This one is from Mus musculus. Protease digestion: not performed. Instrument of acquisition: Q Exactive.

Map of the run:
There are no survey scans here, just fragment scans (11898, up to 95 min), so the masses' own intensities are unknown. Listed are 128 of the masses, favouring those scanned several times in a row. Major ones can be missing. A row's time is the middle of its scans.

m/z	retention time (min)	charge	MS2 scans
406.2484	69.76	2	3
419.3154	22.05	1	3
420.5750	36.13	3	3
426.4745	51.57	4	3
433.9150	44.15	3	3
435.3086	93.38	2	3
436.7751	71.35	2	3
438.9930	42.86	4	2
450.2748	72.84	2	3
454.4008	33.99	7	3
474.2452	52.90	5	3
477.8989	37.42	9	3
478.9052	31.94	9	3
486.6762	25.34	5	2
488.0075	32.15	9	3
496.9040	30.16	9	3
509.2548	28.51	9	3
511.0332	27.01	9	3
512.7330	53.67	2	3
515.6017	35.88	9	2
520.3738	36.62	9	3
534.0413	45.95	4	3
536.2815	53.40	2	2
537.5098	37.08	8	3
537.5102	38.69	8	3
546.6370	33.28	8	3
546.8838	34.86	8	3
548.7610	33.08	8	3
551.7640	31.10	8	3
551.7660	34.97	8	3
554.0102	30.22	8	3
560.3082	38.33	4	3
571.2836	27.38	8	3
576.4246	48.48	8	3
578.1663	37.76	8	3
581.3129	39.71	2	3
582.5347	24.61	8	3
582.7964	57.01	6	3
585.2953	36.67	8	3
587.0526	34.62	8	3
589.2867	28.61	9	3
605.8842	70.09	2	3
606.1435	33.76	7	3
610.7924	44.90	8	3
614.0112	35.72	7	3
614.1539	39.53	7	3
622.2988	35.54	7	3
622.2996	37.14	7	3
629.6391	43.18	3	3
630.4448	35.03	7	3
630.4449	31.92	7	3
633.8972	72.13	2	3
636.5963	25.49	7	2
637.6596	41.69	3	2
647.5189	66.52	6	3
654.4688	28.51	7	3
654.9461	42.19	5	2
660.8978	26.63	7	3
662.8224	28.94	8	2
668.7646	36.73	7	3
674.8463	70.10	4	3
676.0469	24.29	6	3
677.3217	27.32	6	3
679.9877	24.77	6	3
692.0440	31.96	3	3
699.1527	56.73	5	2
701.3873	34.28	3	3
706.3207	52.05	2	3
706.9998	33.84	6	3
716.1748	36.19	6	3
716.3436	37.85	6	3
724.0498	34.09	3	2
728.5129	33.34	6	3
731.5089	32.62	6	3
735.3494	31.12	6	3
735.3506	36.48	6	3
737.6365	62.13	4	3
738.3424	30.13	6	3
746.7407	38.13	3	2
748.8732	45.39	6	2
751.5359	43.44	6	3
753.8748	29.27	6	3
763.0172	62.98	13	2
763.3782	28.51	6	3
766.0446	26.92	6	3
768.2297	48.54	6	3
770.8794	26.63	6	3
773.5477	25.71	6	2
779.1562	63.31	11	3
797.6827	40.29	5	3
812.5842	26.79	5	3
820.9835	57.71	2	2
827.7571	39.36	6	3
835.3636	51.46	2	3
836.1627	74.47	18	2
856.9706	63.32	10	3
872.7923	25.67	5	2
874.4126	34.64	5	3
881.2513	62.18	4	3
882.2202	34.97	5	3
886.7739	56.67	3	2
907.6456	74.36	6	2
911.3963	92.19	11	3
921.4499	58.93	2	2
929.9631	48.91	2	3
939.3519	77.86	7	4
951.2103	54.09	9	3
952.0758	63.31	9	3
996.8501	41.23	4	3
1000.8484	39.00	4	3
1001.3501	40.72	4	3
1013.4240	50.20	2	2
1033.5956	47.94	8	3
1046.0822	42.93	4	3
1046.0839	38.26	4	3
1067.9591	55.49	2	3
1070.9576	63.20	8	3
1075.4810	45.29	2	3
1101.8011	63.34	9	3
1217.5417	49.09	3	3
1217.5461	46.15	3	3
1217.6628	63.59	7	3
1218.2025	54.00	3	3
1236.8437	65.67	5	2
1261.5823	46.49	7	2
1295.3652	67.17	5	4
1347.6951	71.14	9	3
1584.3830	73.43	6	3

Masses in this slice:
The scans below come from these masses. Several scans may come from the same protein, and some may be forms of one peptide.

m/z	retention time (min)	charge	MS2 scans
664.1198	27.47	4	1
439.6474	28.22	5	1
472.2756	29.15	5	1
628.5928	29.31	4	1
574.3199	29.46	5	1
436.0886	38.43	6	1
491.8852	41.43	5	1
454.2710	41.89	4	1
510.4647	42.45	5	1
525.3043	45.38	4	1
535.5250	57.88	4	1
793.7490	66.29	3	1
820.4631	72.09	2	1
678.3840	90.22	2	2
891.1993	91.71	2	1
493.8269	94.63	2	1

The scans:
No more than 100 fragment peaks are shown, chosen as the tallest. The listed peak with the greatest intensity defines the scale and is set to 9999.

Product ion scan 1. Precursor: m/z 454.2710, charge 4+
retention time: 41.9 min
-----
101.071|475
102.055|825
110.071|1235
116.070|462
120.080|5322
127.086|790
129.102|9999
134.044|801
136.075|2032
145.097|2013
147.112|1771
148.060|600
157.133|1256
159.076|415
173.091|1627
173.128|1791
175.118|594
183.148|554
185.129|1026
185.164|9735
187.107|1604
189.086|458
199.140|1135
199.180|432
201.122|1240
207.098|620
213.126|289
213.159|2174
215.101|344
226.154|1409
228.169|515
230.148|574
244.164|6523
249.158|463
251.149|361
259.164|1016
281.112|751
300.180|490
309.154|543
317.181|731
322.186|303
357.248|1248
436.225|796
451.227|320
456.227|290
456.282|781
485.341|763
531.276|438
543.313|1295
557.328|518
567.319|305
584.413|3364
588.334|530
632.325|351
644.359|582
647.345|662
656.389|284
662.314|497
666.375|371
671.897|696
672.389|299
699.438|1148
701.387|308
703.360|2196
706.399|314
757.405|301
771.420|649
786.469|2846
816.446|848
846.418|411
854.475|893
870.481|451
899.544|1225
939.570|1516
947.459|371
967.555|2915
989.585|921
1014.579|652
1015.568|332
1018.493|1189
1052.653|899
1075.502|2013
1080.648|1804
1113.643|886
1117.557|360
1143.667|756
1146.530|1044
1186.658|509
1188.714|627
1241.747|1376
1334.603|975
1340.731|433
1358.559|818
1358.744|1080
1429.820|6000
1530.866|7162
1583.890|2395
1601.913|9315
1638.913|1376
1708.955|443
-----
Matched peaks: 147.112 [y1] | 244.164 [y2] | 357.248 [y3] | 485.341 [y4] | 584.413 [y5] | 699.438 [y6] | 786.469 [y7] | 899.544 [y8] | 1014.579 [y9] | 1113.643 [y10] | 557.328 [y10++] | 1241.747 [y11] | 671.897 [y12++] | 1429.820 [y13] | 1530.866 [y14] | 1601.913 [y15] | 213.159 [b2] | 129.102 [y1-H2O] | 226.154 [y2-H2O] | 1583.890 [y15-H2O] | 185.164 [a2] | 145.097 [int. AT-CO] | 157.133 [int. IA-CO] | 173.091 [int. AT] | 173.128 [int. IS-CO] | 185.129 [int. IA] | 187.107 [int. VD-CO] | 189.086 [int. TS] | 201.122 [int. IS] | 215.101 [int. VD] | 228.169 [int. KV] | 230.148 [int. TK] | 317.181 [int. STK] | 456.282 [int. KVDI]
Interpretation: VIATSTKVDISDVKIPK
Reliability: 99%
Other possibilities: none
Source protein: Large ribosomal subunit protein eL6 (Rpl6, P47911)

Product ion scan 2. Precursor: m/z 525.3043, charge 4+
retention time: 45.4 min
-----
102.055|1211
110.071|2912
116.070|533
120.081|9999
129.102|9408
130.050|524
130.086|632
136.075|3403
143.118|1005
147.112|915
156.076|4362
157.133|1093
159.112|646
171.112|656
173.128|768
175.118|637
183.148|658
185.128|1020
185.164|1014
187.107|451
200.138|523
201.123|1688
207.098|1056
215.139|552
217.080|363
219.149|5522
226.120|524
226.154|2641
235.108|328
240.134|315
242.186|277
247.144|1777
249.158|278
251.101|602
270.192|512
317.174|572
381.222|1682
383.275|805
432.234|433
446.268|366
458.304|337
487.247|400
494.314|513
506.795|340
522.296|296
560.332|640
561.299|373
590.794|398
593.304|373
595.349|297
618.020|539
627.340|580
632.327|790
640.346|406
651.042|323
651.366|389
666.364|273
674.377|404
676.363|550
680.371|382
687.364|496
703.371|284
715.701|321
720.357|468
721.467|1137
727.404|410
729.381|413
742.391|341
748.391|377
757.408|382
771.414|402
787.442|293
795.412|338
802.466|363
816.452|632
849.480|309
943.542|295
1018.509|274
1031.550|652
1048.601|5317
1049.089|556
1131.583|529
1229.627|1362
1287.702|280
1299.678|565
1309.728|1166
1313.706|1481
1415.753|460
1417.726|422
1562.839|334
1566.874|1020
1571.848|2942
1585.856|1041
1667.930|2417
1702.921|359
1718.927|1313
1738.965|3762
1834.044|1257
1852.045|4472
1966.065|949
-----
Matched peaks: 156.076 [y1] | 381.222 [y3] | 494.314 [y4] | 721.467 [y6] | 1566.874 [y14] | 1667.930 [y15] | 1738.965 [y16] | 1852.045 [y17] | 618.020 [y17+++] | 651.042 [y18+++] | 247.144 [b2] | 1834.044 [y17-H2O] | 219.149 [a2] | 110.071 [imm H] | 120.081 [imm F]
Interpretation: FVIATSTKVDISDVKIPKH
Reliability: 99%
Other possibilities: none
Source protein: Large ribosomal subunit protein eL6 (Rpl6, P47911)

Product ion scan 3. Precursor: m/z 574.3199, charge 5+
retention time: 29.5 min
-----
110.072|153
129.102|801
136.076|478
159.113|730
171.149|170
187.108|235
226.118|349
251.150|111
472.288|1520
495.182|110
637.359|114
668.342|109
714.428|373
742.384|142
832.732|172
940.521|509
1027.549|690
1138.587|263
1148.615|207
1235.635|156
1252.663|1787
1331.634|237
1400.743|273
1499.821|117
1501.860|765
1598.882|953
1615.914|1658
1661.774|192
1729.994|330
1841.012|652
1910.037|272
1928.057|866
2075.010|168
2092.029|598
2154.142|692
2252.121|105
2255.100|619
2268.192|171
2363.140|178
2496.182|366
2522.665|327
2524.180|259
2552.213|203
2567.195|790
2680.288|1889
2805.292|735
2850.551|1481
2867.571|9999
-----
Matched peaks: 472.288 [y4] | 714.428 [y6] | 940.521 [y8] | 1027.549 [y9] | 1252.663 [y11] | 1501.860 [b12] | 1615.914 [b13] | 1841.012 [b15] | 1928.057 [b16] | 2154.142 [b18] | 2268.192 [b19] | 1138.587 [y10-NH3] | 1235.635 [y11-NH3] | 1598.882 [b13-NH3] | 1910.037 [b16-H2O] | 171.149 [a2] | 2867.571 [p]
Interpretation: VVFIRMRKDKVENPQSPENKPLRS
Reliability: 90%
Other possibilities: none
Source protein: Cadherin-17 (Cdh17, Q9R100)

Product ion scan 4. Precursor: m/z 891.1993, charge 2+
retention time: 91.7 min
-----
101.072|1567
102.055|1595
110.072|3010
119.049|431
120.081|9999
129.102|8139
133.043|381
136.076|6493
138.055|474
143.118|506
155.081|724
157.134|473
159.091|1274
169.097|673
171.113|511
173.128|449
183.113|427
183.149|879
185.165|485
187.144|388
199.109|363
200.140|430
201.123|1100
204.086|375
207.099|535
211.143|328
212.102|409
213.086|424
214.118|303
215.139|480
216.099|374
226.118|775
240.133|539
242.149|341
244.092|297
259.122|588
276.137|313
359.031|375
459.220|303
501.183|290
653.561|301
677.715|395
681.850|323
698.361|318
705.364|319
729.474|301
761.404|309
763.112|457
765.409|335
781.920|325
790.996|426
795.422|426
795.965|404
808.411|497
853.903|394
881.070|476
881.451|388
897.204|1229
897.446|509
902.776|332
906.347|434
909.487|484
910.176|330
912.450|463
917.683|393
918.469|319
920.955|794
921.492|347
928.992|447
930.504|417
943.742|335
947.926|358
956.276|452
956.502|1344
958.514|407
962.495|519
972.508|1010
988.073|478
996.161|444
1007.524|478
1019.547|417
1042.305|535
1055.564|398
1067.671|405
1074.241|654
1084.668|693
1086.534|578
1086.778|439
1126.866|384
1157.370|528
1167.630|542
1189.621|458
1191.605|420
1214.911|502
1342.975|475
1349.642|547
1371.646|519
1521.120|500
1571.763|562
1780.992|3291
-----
Matched peaks: none
Interpretation: unknown

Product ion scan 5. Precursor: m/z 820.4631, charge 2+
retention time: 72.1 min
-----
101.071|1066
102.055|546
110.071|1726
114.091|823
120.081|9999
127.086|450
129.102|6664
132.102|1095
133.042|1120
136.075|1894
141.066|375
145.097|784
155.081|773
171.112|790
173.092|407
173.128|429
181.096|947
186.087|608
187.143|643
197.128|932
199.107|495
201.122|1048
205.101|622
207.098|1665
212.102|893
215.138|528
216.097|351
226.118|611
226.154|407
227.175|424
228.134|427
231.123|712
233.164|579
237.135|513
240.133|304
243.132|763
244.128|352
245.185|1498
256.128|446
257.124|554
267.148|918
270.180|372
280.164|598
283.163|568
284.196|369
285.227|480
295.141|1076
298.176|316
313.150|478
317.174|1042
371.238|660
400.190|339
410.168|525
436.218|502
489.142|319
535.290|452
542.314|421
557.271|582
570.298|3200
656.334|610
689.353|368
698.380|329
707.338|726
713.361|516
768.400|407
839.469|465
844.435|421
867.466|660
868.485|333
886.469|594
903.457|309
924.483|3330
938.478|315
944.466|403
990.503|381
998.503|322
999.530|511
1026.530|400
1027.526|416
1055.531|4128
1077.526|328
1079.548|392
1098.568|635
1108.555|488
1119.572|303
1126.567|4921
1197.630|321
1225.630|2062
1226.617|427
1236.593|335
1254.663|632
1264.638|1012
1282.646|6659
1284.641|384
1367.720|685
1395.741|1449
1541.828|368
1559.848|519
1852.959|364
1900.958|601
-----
Matched peaks: 132.102 [y1] | 245.185 [y2] | 400.190 [b3] | 570.298 [b5] | 768.400 [b7] | 867.466 [b8] | 924.483 [b9] | 1055.531 [b10] | 1126.567 [b11] | 1225.630 [b12] | 1282.646 [b13] | 1395.741 [b14] | 698.380 [b14++] | 114.091 [y1-H2O] | 227.175 [y2-H2O] | 1108.555 [b11-H2O] | 1264.638 [b13-H2O] | 839.469 [a8] | 1027.526 [a10] | 1098.568 [a11] | 1254.663 [a13] | 228.134 [int. AVG] | 270.180 [int. VGI] | 280.164 [int. PTV-H2O] | 284.196 [int. GIL] | 298.176 [int. PTV] | 557.271 [int. PTVGMA] | 101.071 [imm Q]
Interpretation: RQDGIPTVGMAVGILL
Reliability: 99%
Other possibilities: none
Source protein: Cadherin-17 (Cdh17, Q9R100)

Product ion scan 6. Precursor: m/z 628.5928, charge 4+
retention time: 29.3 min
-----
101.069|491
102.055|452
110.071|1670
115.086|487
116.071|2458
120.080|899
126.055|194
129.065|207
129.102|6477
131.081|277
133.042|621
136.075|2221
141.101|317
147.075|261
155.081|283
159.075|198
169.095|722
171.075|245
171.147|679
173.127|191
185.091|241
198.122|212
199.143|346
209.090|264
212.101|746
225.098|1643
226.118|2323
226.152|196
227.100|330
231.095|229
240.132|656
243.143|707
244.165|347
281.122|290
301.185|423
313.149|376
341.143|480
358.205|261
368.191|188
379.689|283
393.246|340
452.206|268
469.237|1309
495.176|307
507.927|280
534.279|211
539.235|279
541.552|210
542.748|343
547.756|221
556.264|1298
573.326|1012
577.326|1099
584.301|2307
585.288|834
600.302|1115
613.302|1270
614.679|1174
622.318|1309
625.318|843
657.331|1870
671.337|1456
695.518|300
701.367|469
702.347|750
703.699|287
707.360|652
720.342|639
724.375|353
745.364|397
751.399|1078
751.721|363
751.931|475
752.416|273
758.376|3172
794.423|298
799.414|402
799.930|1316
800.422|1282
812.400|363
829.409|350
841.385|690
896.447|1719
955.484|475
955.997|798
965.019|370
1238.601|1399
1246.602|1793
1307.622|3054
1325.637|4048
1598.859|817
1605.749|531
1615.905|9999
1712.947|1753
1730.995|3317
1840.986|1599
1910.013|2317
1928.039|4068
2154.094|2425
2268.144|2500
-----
Compared with scan 3, the neutral mass is about 356.22 Da lighter. Recurring here: that scan's b13, b15 and b16. Shifted by that mass: that scan's y4 to 116.071 (y1 here), y6 to 358.205 (y3 here), y8 to 584.301 (y5 here), y9 to 671.337 (y6 here), y11 to 896.447 (y8 here).
Matched peaks: 116.071 [y1] | 244.165 [y2] | 358.205 [y3] | 584.301 [y5] | 671.337 [y6] | 896.447 [y8] | 1238.601 [y11] | 199.143 [b2] | 573.326 [b9++] | 1615.905 [b13] | 1712.947 [b14] | 1840.986 [b15] | 1928.039 [b16] | 226.152 [y2-H2O] | 469.237 [y4-H2O] | 1598.859 [b13-NH3] | 799.930 [b13-NH3++] | 1910.013 [b16-H2O] | 171.147 [a2] | 313.149 [int. PQS] | 341.143 [int. ENP] | 102.055 [imm E] | 120.080 [imm F]
Interpretation: VVFIRMRKDKVENPQSPENKP
Reliability: 99%
Other possibilities: none
Source protein: Cadherin-17 (Cdh17, Q9R100)

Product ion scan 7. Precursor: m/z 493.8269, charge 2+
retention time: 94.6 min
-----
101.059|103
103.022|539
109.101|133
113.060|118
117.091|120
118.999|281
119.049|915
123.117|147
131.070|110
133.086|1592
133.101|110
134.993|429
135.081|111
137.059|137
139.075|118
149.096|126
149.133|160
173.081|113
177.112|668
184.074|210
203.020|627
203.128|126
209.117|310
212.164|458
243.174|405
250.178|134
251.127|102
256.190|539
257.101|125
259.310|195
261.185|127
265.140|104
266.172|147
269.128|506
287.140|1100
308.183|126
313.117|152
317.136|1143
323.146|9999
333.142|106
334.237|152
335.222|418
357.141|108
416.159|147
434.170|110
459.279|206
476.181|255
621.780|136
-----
Matched peaks: none
Interpretation: unassigned

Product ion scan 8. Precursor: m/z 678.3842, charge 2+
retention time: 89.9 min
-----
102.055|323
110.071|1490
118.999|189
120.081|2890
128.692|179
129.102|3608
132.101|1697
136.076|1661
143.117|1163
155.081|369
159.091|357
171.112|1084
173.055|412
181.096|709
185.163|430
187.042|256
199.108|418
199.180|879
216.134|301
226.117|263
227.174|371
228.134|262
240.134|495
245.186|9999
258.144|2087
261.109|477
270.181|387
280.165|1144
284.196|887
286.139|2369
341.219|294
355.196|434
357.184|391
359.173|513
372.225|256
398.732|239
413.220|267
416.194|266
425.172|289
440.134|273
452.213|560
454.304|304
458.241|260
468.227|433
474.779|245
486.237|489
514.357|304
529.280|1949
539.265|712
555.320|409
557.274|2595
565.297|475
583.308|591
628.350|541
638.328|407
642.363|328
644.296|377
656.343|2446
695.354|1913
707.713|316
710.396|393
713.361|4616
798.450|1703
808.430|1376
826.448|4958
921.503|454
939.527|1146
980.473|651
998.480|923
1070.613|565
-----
Relative to scan 5, the neutral mass is about 284.16 Da lighter. Recurring here: that scan's y1 and y2. Moved by the same mass: that scan's b5 to 286.139 (b3 here), b8 to 583.308 (b6 here), b13 to 998.480 (b11 here).
Matched peaks: 132.101 [y1] | 245.186 [y2] | 514.357 [y5] | 1070.613 [y11] | 173.055 [b2] | 286.139 [b3] | 583.308 [b6] | 998.480 [b11] | 227.174 [y2-H2O] | 565.297 [b6-H2O] | 980.473 [b11-H2O] | 258.144 [a3] | 228.134 [int. AVG] | 270.181 [int. VGI] | 284.196 [int. GIL] | 341.219 [int. AVGI] | 355.196 [int. PTVG] | 359.173 [int. VGMA] | 486.237 [int. PTVGM] | 557.274 [int. PTVGMA]
Interpretation: DGIPTVGMAVGILL
Reliability: 99%
Other possibilities: none
Source protein: Cadherin-17 (Cdh17, Q9R100)

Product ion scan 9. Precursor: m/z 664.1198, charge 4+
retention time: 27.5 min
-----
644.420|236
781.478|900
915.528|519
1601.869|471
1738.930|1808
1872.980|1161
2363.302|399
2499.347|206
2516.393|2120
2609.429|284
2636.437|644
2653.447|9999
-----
Matched peaks: 781.478 [y6] | 1738.930 [y15] | 915.528 [b8] | 1872.980 [b17] | 2653.447 [p]
Interpretation: TTTRKIVDGRVVSETNDTRVLRH
Reliability: 60%
Other possibilities: other - 40%
Source protein: Keratin, type I cytoskeletal 18 (Krt18, P05784) (or a close relative), if the peptide is right

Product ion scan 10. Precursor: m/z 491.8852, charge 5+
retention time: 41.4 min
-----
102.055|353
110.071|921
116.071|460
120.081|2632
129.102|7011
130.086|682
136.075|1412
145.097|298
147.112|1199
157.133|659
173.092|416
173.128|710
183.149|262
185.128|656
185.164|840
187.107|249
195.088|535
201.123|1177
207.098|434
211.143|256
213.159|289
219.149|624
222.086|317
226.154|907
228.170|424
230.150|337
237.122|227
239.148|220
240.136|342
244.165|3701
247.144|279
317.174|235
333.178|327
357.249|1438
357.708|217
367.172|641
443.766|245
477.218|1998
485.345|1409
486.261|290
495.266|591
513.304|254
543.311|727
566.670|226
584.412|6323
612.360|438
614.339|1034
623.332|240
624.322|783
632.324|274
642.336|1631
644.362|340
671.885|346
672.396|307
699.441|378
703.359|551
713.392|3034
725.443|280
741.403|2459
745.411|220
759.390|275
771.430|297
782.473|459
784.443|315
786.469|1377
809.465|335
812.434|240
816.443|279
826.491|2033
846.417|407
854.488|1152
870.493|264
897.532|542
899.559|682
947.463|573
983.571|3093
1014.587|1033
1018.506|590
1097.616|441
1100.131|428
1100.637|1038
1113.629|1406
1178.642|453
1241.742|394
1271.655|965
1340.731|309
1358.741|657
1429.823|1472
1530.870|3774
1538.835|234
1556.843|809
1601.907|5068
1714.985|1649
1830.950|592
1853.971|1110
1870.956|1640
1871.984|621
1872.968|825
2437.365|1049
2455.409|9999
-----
Relative to scan 1, this peptide measures about 641.33 Da heavier. Shared peaks include that scan's y6, y7, y8, y9, y11, y13, y14 and y15. Moved by the same mass: that scan's b2 to 854.488 (b7 here).
Matched peaks: 147.112 [y1] | 244.165 [y2] | 357.249 [y3] | 485.345 [y4] | 584.412 [y5] | 699.441 [y6] | 786.469 [y7] | 899.559 [y8] | 1014.587 [y9] | 1241.742 [y11] | 1429.823 [y13] | 1530.870 [y14] | 1601.907 [y15] | 1714.985 [y16] | 367.172 [b3] | 495.266 [b4] | 642.336 [b5] | 741.403 [b6] | 854.488 [b7] | 1556.843 [b14] | 1871.984 [b17] | 129.102 [y1-H2O] | 130.086 [y1-NH3] | 226.154 [y2-H2O] | 1100.131 [y20-H2O++] | 1100.637 [y20-NH3++] | 624.322 [b5-H2O] | 1538.835 [b14-H2O] | 1853.971 [b17-H2O] | 1097.616 [b20-H2O++] | 614.339 [a5] | 826.491 [a7] | 145.097 [int. AT-CO] | 157.133 [int. IA-CO] | 173.092 [int. AT] | 173.128 [int. IS-CO] | 183.149 [int. IP-CO] | 185.128 [int. IA] | 185.164 [int. VI-CO] | 201.123 [int. IS] | 211.143 [int. IP] | 213.159 [int. VI] | 219.149 [int. FV-CO] | 228.170 [int. KV] | 230.150 [int. TK] | 247.144 [int. FV] | 110.071 [imm H] | 120.081 [imm F]
Interpretation: THQKFVIATSTKVDISDVKIPK
Reliability: 99%
Other possibilities: none
Source protein: Large ribosomal subunit protein eL6 (Rpl6, P47911)

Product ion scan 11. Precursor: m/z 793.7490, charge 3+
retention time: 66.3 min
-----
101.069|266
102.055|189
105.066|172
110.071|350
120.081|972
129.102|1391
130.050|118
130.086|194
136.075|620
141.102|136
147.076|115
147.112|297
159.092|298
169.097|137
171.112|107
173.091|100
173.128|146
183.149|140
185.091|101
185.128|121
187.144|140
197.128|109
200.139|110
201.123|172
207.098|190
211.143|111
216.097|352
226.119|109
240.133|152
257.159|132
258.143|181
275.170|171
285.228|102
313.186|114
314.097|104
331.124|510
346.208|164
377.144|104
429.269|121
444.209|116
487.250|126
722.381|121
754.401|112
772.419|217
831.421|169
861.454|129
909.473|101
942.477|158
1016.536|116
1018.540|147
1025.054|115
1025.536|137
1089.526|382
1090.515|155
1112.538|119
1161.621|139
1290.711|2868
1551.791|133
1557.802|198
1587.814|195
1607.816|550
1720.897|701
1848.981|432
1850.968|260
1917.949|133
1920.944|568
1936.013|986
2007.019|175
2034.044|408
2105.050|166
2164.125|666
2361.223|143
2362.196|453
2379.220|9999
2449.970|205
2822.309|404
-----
Matched peaks: 147.112 [y1] | 275.170 [y2] | 346.208 [y3] | 1290.711 [y11] | 1607.816 [y14] | 1848.981 [y16] | 1936.013 [y17] | 1025.054 [y18++] | 2164.125 [y19] | 216.097 [b2] | 331.124 [b3] | 444.209 [b4] | 772.419 [b7] | 1089.526 [b10] | 1557.802 [b14] | 1920.944 [b17] | 2034.044 [b18] | 2105.050 [b19] | 129.102 [y1-H2O] | 130.086 [y1-NH3] | 258.143 [y2-NH3] | 257.159 [y5-NH3++] | 1016.536 [y18-NH3++] | 314.097 [b3-NH3] | 754.401 [b7-H2O] | 2379.220 [p] | 313.186 [int. LAQ] | 101.069 [imm Q] | 102.055 [imm E] | 136.075 [imm Y]
Interpretation: SQDLSKIMADIRAQYEALAQK
Reliability: 99%
Other possibilities: none
Source protein: Keratin, type I cytoskeletal 18 (Krt18, P05784) (or a close relative)

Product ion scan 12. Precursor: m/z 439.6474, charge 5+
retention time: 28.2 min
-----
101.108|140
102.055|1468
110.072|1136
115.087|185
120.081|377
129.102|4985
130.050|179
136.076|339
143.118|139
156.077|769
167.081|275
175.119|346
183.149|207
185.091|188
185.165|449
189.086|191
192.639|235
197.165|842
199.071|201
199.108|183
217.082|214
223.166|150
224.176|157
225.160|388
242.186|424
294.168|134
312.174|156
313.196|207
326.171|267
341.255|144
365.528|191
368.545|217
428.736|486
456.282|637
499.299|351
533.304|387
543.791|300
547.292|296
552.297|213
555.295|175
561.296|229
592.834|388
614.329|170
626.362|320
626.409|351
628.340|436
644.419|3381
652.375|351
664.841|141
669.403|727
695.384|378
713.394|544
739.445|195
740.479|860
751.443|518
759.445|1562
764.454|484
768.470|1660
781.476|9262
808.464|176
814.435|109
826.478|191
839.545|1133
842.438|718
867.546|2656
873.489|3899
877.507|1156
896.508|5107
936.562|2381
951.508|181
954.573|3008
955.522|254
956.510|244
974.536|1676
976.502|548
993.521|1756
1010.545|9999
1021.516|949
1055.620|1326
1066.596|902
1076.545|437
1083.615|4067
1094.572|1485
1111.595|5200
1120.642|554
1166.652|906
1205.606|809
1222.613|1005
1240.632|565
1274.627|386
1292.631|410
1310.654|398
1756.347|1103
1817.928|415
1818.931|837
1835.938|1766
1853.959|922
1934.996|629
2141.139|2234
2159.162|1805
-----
Matched peaks: 156.077 [y1] | 312.174 [y2] | 781.476 [y6] | 896.508 [y7] | 1010.545 [y8] | 1111.595 [y9] | 1240.632 [y10] | 1853.959 [y16] | 242.186 [b2] | 341.255 [b3] | 456.282 [b4] | 669.403 [b6] | 768.470 [b7] | 867.546 [b8] | 954.573 [b9] | 1083.615 [b10] | 592.834 [b11++] | 628.340 [b17+++] | 294.168 [y2-H2O] | 764.454 [y6-NH3] | 993.521 [y8-NH3] | 1094.572 [y9-NH3] | 547.292 [y9-H2O++] | 1222.613 [y10-H2O] | 1310.654 [y11-NH3] | 1835.938 [y16-H2O] | 1934.996 [y17-H2O] | 224.176 [b2-H2O] | 225.160 [b2-NH3] | 652.375 [b6-NH3] | 751.443 [b7-NH3] | 936.562 [b9-H2O] | 1066.596 [b10-NH3] | 533.304 [b10-H2O++] | 1166.652 [b11-H2O] | 101.108 [a1] | 740.479 [a7] | 839.545 [a8] | 1055.620 [a10] | 189.086 [int. SE-CO] | 199.071 [int. SE-H2O] | 217.082 [int. SE] | 313.196 [int. GRV] | 102.055 [imm E] | 110.072 [imm H]
Interpretation: KIVDGRVVSETNDTRVLRH
Reliability: 99%
Other possibilities: none
Source protein: Keratin, type I cytoskeletal 18 (Krt18, P05784) (or a close relative)

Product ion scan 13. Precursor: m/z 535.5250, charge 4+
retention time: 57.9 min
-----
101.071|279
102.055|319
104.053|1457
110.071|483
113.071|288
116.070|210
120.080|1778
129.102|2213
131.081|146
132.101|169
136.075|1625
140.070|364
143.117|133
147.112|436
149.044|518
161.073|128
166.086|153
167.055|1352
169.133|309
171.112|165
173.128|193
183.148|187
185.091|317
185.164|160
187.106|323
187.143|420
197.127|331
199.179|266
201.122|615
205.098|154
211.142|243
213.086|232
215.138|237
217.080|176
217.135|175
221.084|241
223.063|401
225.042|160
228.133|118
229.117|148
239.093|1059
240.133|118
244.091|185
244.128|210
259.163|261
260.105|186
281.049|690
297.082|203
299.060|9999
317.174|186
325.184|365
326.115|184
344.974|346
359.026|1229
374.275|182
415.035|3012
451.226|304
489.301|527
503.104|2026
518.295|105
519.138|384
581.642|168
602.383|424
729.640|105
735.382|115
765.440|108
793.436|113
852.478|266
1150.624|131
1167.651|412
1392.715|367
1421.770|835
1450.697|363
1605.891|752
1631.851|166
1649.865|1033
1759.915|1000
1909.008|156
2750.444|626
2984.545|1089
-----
Matched peaks: 147.112 [y1] | 374.275 [y3] | 489.301 [y4] | 602.383 [y5] | 765.440 [y6] | 852.478 [y7] | 1421.770 [y12] | 1649.865 [y14] | 129.102 [y1-H2O] | 1631.851 [y14-H2O] | 1759.915 [y15-H2O] | 213.086 [b2-H2O] | 102.055 [a1] | 101.071 [imm Q] | 104.053 [imm M] | 136.075 [imm Y]
Interpretation: ETMQDLNDRLASYLDKVK
Reliability: 99%
Other possibilities: none
Source protein: Keratin, type I cytoskeletal 18 (Krt18, P05784) (or a close relative)

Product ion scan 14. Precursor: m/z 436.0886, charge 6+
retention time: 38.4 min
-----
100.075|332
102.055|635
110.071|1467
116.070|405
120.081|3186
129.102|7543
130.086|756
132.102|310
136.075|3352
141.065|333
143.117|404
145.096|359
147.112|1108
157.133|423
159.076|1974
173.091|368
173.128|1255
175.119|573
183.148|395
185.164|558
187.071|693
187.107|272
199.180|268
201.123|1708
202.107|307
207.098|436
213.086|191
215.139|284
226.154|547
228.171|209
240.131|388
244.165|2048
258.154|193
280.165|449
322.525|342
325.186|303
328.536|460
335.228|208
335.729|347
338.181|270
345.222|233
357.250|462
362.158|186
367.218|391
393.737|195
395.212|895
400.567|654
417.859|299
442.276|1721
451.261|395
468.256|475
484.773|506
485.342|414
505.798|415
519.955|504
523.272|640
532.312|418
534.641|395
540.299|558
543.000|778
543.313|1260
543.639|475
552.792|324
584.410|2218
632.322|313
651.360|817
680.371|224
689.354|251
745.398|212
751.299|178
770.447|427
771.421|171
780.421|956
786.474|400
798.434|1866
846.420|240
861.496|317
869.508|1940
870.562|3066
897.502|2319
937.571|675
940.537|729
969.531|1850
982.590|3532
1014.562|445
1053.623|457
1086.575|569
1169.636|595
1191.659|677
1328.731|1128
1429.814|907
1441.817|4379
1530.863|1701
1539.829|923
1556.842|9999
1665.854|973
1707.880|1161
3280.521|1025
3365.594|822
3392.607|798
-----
Against scan 10, this peptide measures about 156.10 Da heavier. Shared peaks include that scan's y1, y2, y3, y4, y5, y7, y13 and y14. Shifted by that mass: that scan's b3 to 523.272 (b4 here), b4 to 651.360 (b5 here), b5 to 798.434 (b6 here), b6 to 897.502 (b7 here).
Matched peaks: 147.112 [y1] | 244.165 [y2] | 357.250 [y3] | 485.342 [y4] | 584.410 [y5] | 786.474 [y7] | 393.737 [y7++] | 1429.814 [y13] | 1530.863 [y14] | 534.641 [y15+++] | 258.154 [b2] | 395.212 [b3] | 523.272 [b4] | 651.360 [b5] | 798.434 [b6] | 897.502 [b7] | 505.798 [b8++] | 129.102 [y1-H2O] | 130.086 [y1-NH3] | 226.154 [y2-H2O] | 780.421 [b6-H2O] | 532.312 [b9-H2O++] | 367.218 [a3] | 869.508 [a7] | 110.071 [imm H] | 120.081 [imm F]
Interpretation: RTHQKFVIATSTKVDISDVKIPK
Reliability: 99%
Other possibilities: none
Source protein: Large ribosomal subunit protein eL6 (Rpl6, P47911)

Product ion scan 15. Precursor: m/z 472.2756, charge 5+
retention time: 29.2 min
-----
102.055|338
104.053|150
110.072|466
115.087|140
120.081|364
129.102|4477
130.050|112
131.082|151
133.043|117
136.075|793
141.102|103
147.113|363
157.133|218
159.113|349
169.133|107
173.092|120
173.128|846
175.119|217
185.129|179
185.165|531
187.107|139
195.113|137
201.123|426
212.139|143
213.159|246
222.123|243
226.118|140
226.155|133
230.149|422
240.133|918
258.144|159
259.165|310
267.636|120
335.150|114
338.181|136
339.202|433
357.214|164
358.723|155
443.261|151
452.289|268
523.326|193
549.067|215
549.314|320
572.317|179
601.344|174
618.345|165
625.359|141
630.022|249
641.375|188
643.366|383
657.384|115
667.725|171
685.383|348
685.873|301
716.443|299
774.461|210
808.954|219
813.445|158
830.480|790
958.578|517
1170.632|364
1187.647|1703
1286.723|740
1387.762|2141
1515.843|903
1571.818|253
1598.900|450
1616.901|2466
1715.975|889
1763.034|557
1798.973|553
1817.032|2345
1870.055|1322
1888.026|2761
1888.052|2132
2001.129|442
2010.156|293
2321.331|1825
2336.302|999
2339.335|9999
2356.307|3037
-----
Matched peaks: 147.113 [y1] | 173.128 [y3++] | 716.443 [y7] | 358.723 [y7++] | 830.480 [y8] | 958.578 [y9] | 1187.647 [y12] | 1286.723 [y13] | 1387.762 [y14] | 1515.843 [y15] | 1616.901 [y16] | 808.954 [y16++] | 1715.975 [y17] | 1817.032 [y18] | 1888.052 [y19] | 630.022 [y19+++] | 2001.129 [y20] | 667.725 [y20+++] | 258.144 [b2] | 357.214 [b3] | 129.102 [y1-H2O] | 813.445 [y8-NH3] | 1170.632 [y12-NH3] | 685.383 [y14-H2O++] | 685.873 [y14-NH3++] | 1598.900 [y16-H2O] | 1870.055 [y19-H2O] | 240.133 [b2-H2O] | 339.202 [b3-H2O] | 452.289 [b4-H2O] | 523.326 [b5-H2O] | 625.359 [b6-NH3] | 102.055 [a1] | 230.149 [a2] | 157.133 [int. LA-CO] | 173.092 [int. AT] | 185.129 [int. LA] | 185.165 [int. VL-CO] | 201.123 [int. TV] | 213.159 [int. VL]
Interpretation: EKVLATVTKTVGGDKNGGTRVVK
Reliability: 99%
Other possibilities: none
Source protein: Large ribosomal subunit protein eL6 (Rpl6, P47911)

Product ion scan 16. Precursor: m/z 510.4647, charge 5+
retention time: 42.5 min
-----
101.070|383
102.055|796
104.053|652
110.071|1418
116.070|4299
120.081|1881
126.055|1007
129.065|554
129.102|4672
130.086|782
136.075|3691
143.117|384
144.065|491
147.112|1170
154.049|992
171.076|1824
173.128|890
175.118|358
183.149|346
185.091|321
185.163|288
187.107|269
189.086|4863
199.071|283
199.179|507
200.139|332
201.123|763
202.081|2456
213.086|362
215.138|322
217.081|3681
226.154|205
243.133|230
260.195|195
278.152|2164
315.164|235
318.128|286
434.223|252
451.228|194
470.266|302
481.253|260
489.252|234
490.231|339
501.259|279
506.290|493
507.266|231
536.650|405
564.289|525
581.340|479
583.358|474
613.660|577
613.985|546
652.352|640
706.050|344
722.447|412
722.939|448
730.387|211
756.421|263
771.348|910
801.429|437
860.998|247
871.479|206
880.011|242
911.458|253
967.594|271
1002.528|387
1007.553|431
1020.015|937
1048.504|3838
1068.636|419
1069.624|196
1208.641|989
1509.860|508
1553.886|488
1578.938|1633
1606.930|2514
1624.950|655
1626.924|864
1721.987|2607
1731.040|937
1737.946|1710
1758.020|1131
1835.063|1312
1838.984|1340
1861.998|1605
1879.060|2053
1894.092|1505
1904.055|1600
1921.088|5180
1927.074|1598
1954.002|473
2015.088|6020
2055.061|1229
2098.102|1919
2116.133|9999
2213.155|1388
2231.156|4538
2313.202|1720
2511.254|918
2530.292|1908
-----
Matched peaks: 147.112 [y1] | 278.152 [y2] | 490.231 [y4] | 1048.504 [y9] | 2015.088 [y18] | 2116.133 [y19] | 706.050 [y19+++] | 2231.156 [y20] | 217.081 [b2] | 318.128 [b3] | 129.102 [y1-H2O] | 130.086 [y1-NH3] | 2213.155 [y20-H2O] | 199.071 [b2-H2O] | 189.086 [a2] | 102.055 [imm E] | 104.053 [imm M] | 110.071 [imm H]
Interpretation: SETDTSLIRGLVLDHGARHPDMK
Reliability: 90%
Other possibilities: none
Source protein: T-complex protein 1 subunit zeta (Cct6a, P80317)

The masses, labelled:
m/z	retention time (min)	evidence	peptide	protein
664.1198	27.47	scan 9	TTTRKIVDGRVVSETNDTRVLRH (uncertain)	Krt18 (or a close relative), if the peptide is right
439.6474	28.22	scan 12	KIVDGRVVSETNDTRVLRH	Krt18 (or a close relative)
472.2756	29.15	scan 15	EKVLATVTKTVGGDKNGGTRVVK	Rpl6
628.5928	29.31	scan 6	VVFIRMRKDKVENPQSPENKP	Cdh17
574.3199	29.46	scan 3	VVFIRMRKDKVENPQSPENKPLRS	Cdh17
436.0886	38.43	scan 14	RTHQKFVIATSTKVDISDVKIPK	Rpl6
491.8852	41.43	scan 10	THQKFVIATSTKVDISDVKIPK	Rpl6
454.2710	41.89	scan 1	VIATSTKVDISDVKIPK	Rpl6
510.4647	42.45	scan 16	SETDTSLIRGLVLDHGARHPDMK	Cct6a
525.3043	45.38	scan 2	FVIATSTKVDISDVKIPKH	Rpl6
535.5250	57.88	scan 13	ETMQDLNDRLASYLDKVK	Krt18 (or a close relative)
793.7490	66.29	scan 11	SQDLSKIMADIRAQYEALAQK	Krt18 (or a close relative)
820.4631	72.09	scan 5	RQDGIPTVGMAVGILL	Cdh17
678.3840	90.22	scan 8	DGIPTVGMAVGILL	Cdh17
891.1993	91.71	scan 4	unknown	-
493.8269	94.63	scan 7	unknown	-

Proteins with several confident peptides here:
- Scans 1, 2, 10, 14 and 15: 5 peptides of Large ribosomal subunit protein eL6 (Rpl6, P47911). These scans cover residues 94-116 and 196-219 of its 296 residues.
- Scans 3, 5, 6 and 8: 4 peptides of Cadherin-17 (Cdh17, Q9R100). These scans cover residues 777-792 and 804-827 of its 827 residues.
- Scans 11, 12 and 13: 3 peptides of Keratin, type I cytoskeletal 18 (Krt18, P05784). These scans cover residues 74-91, 235-255 and 405-423 of its 423 residues. Scan 9 may belong here too.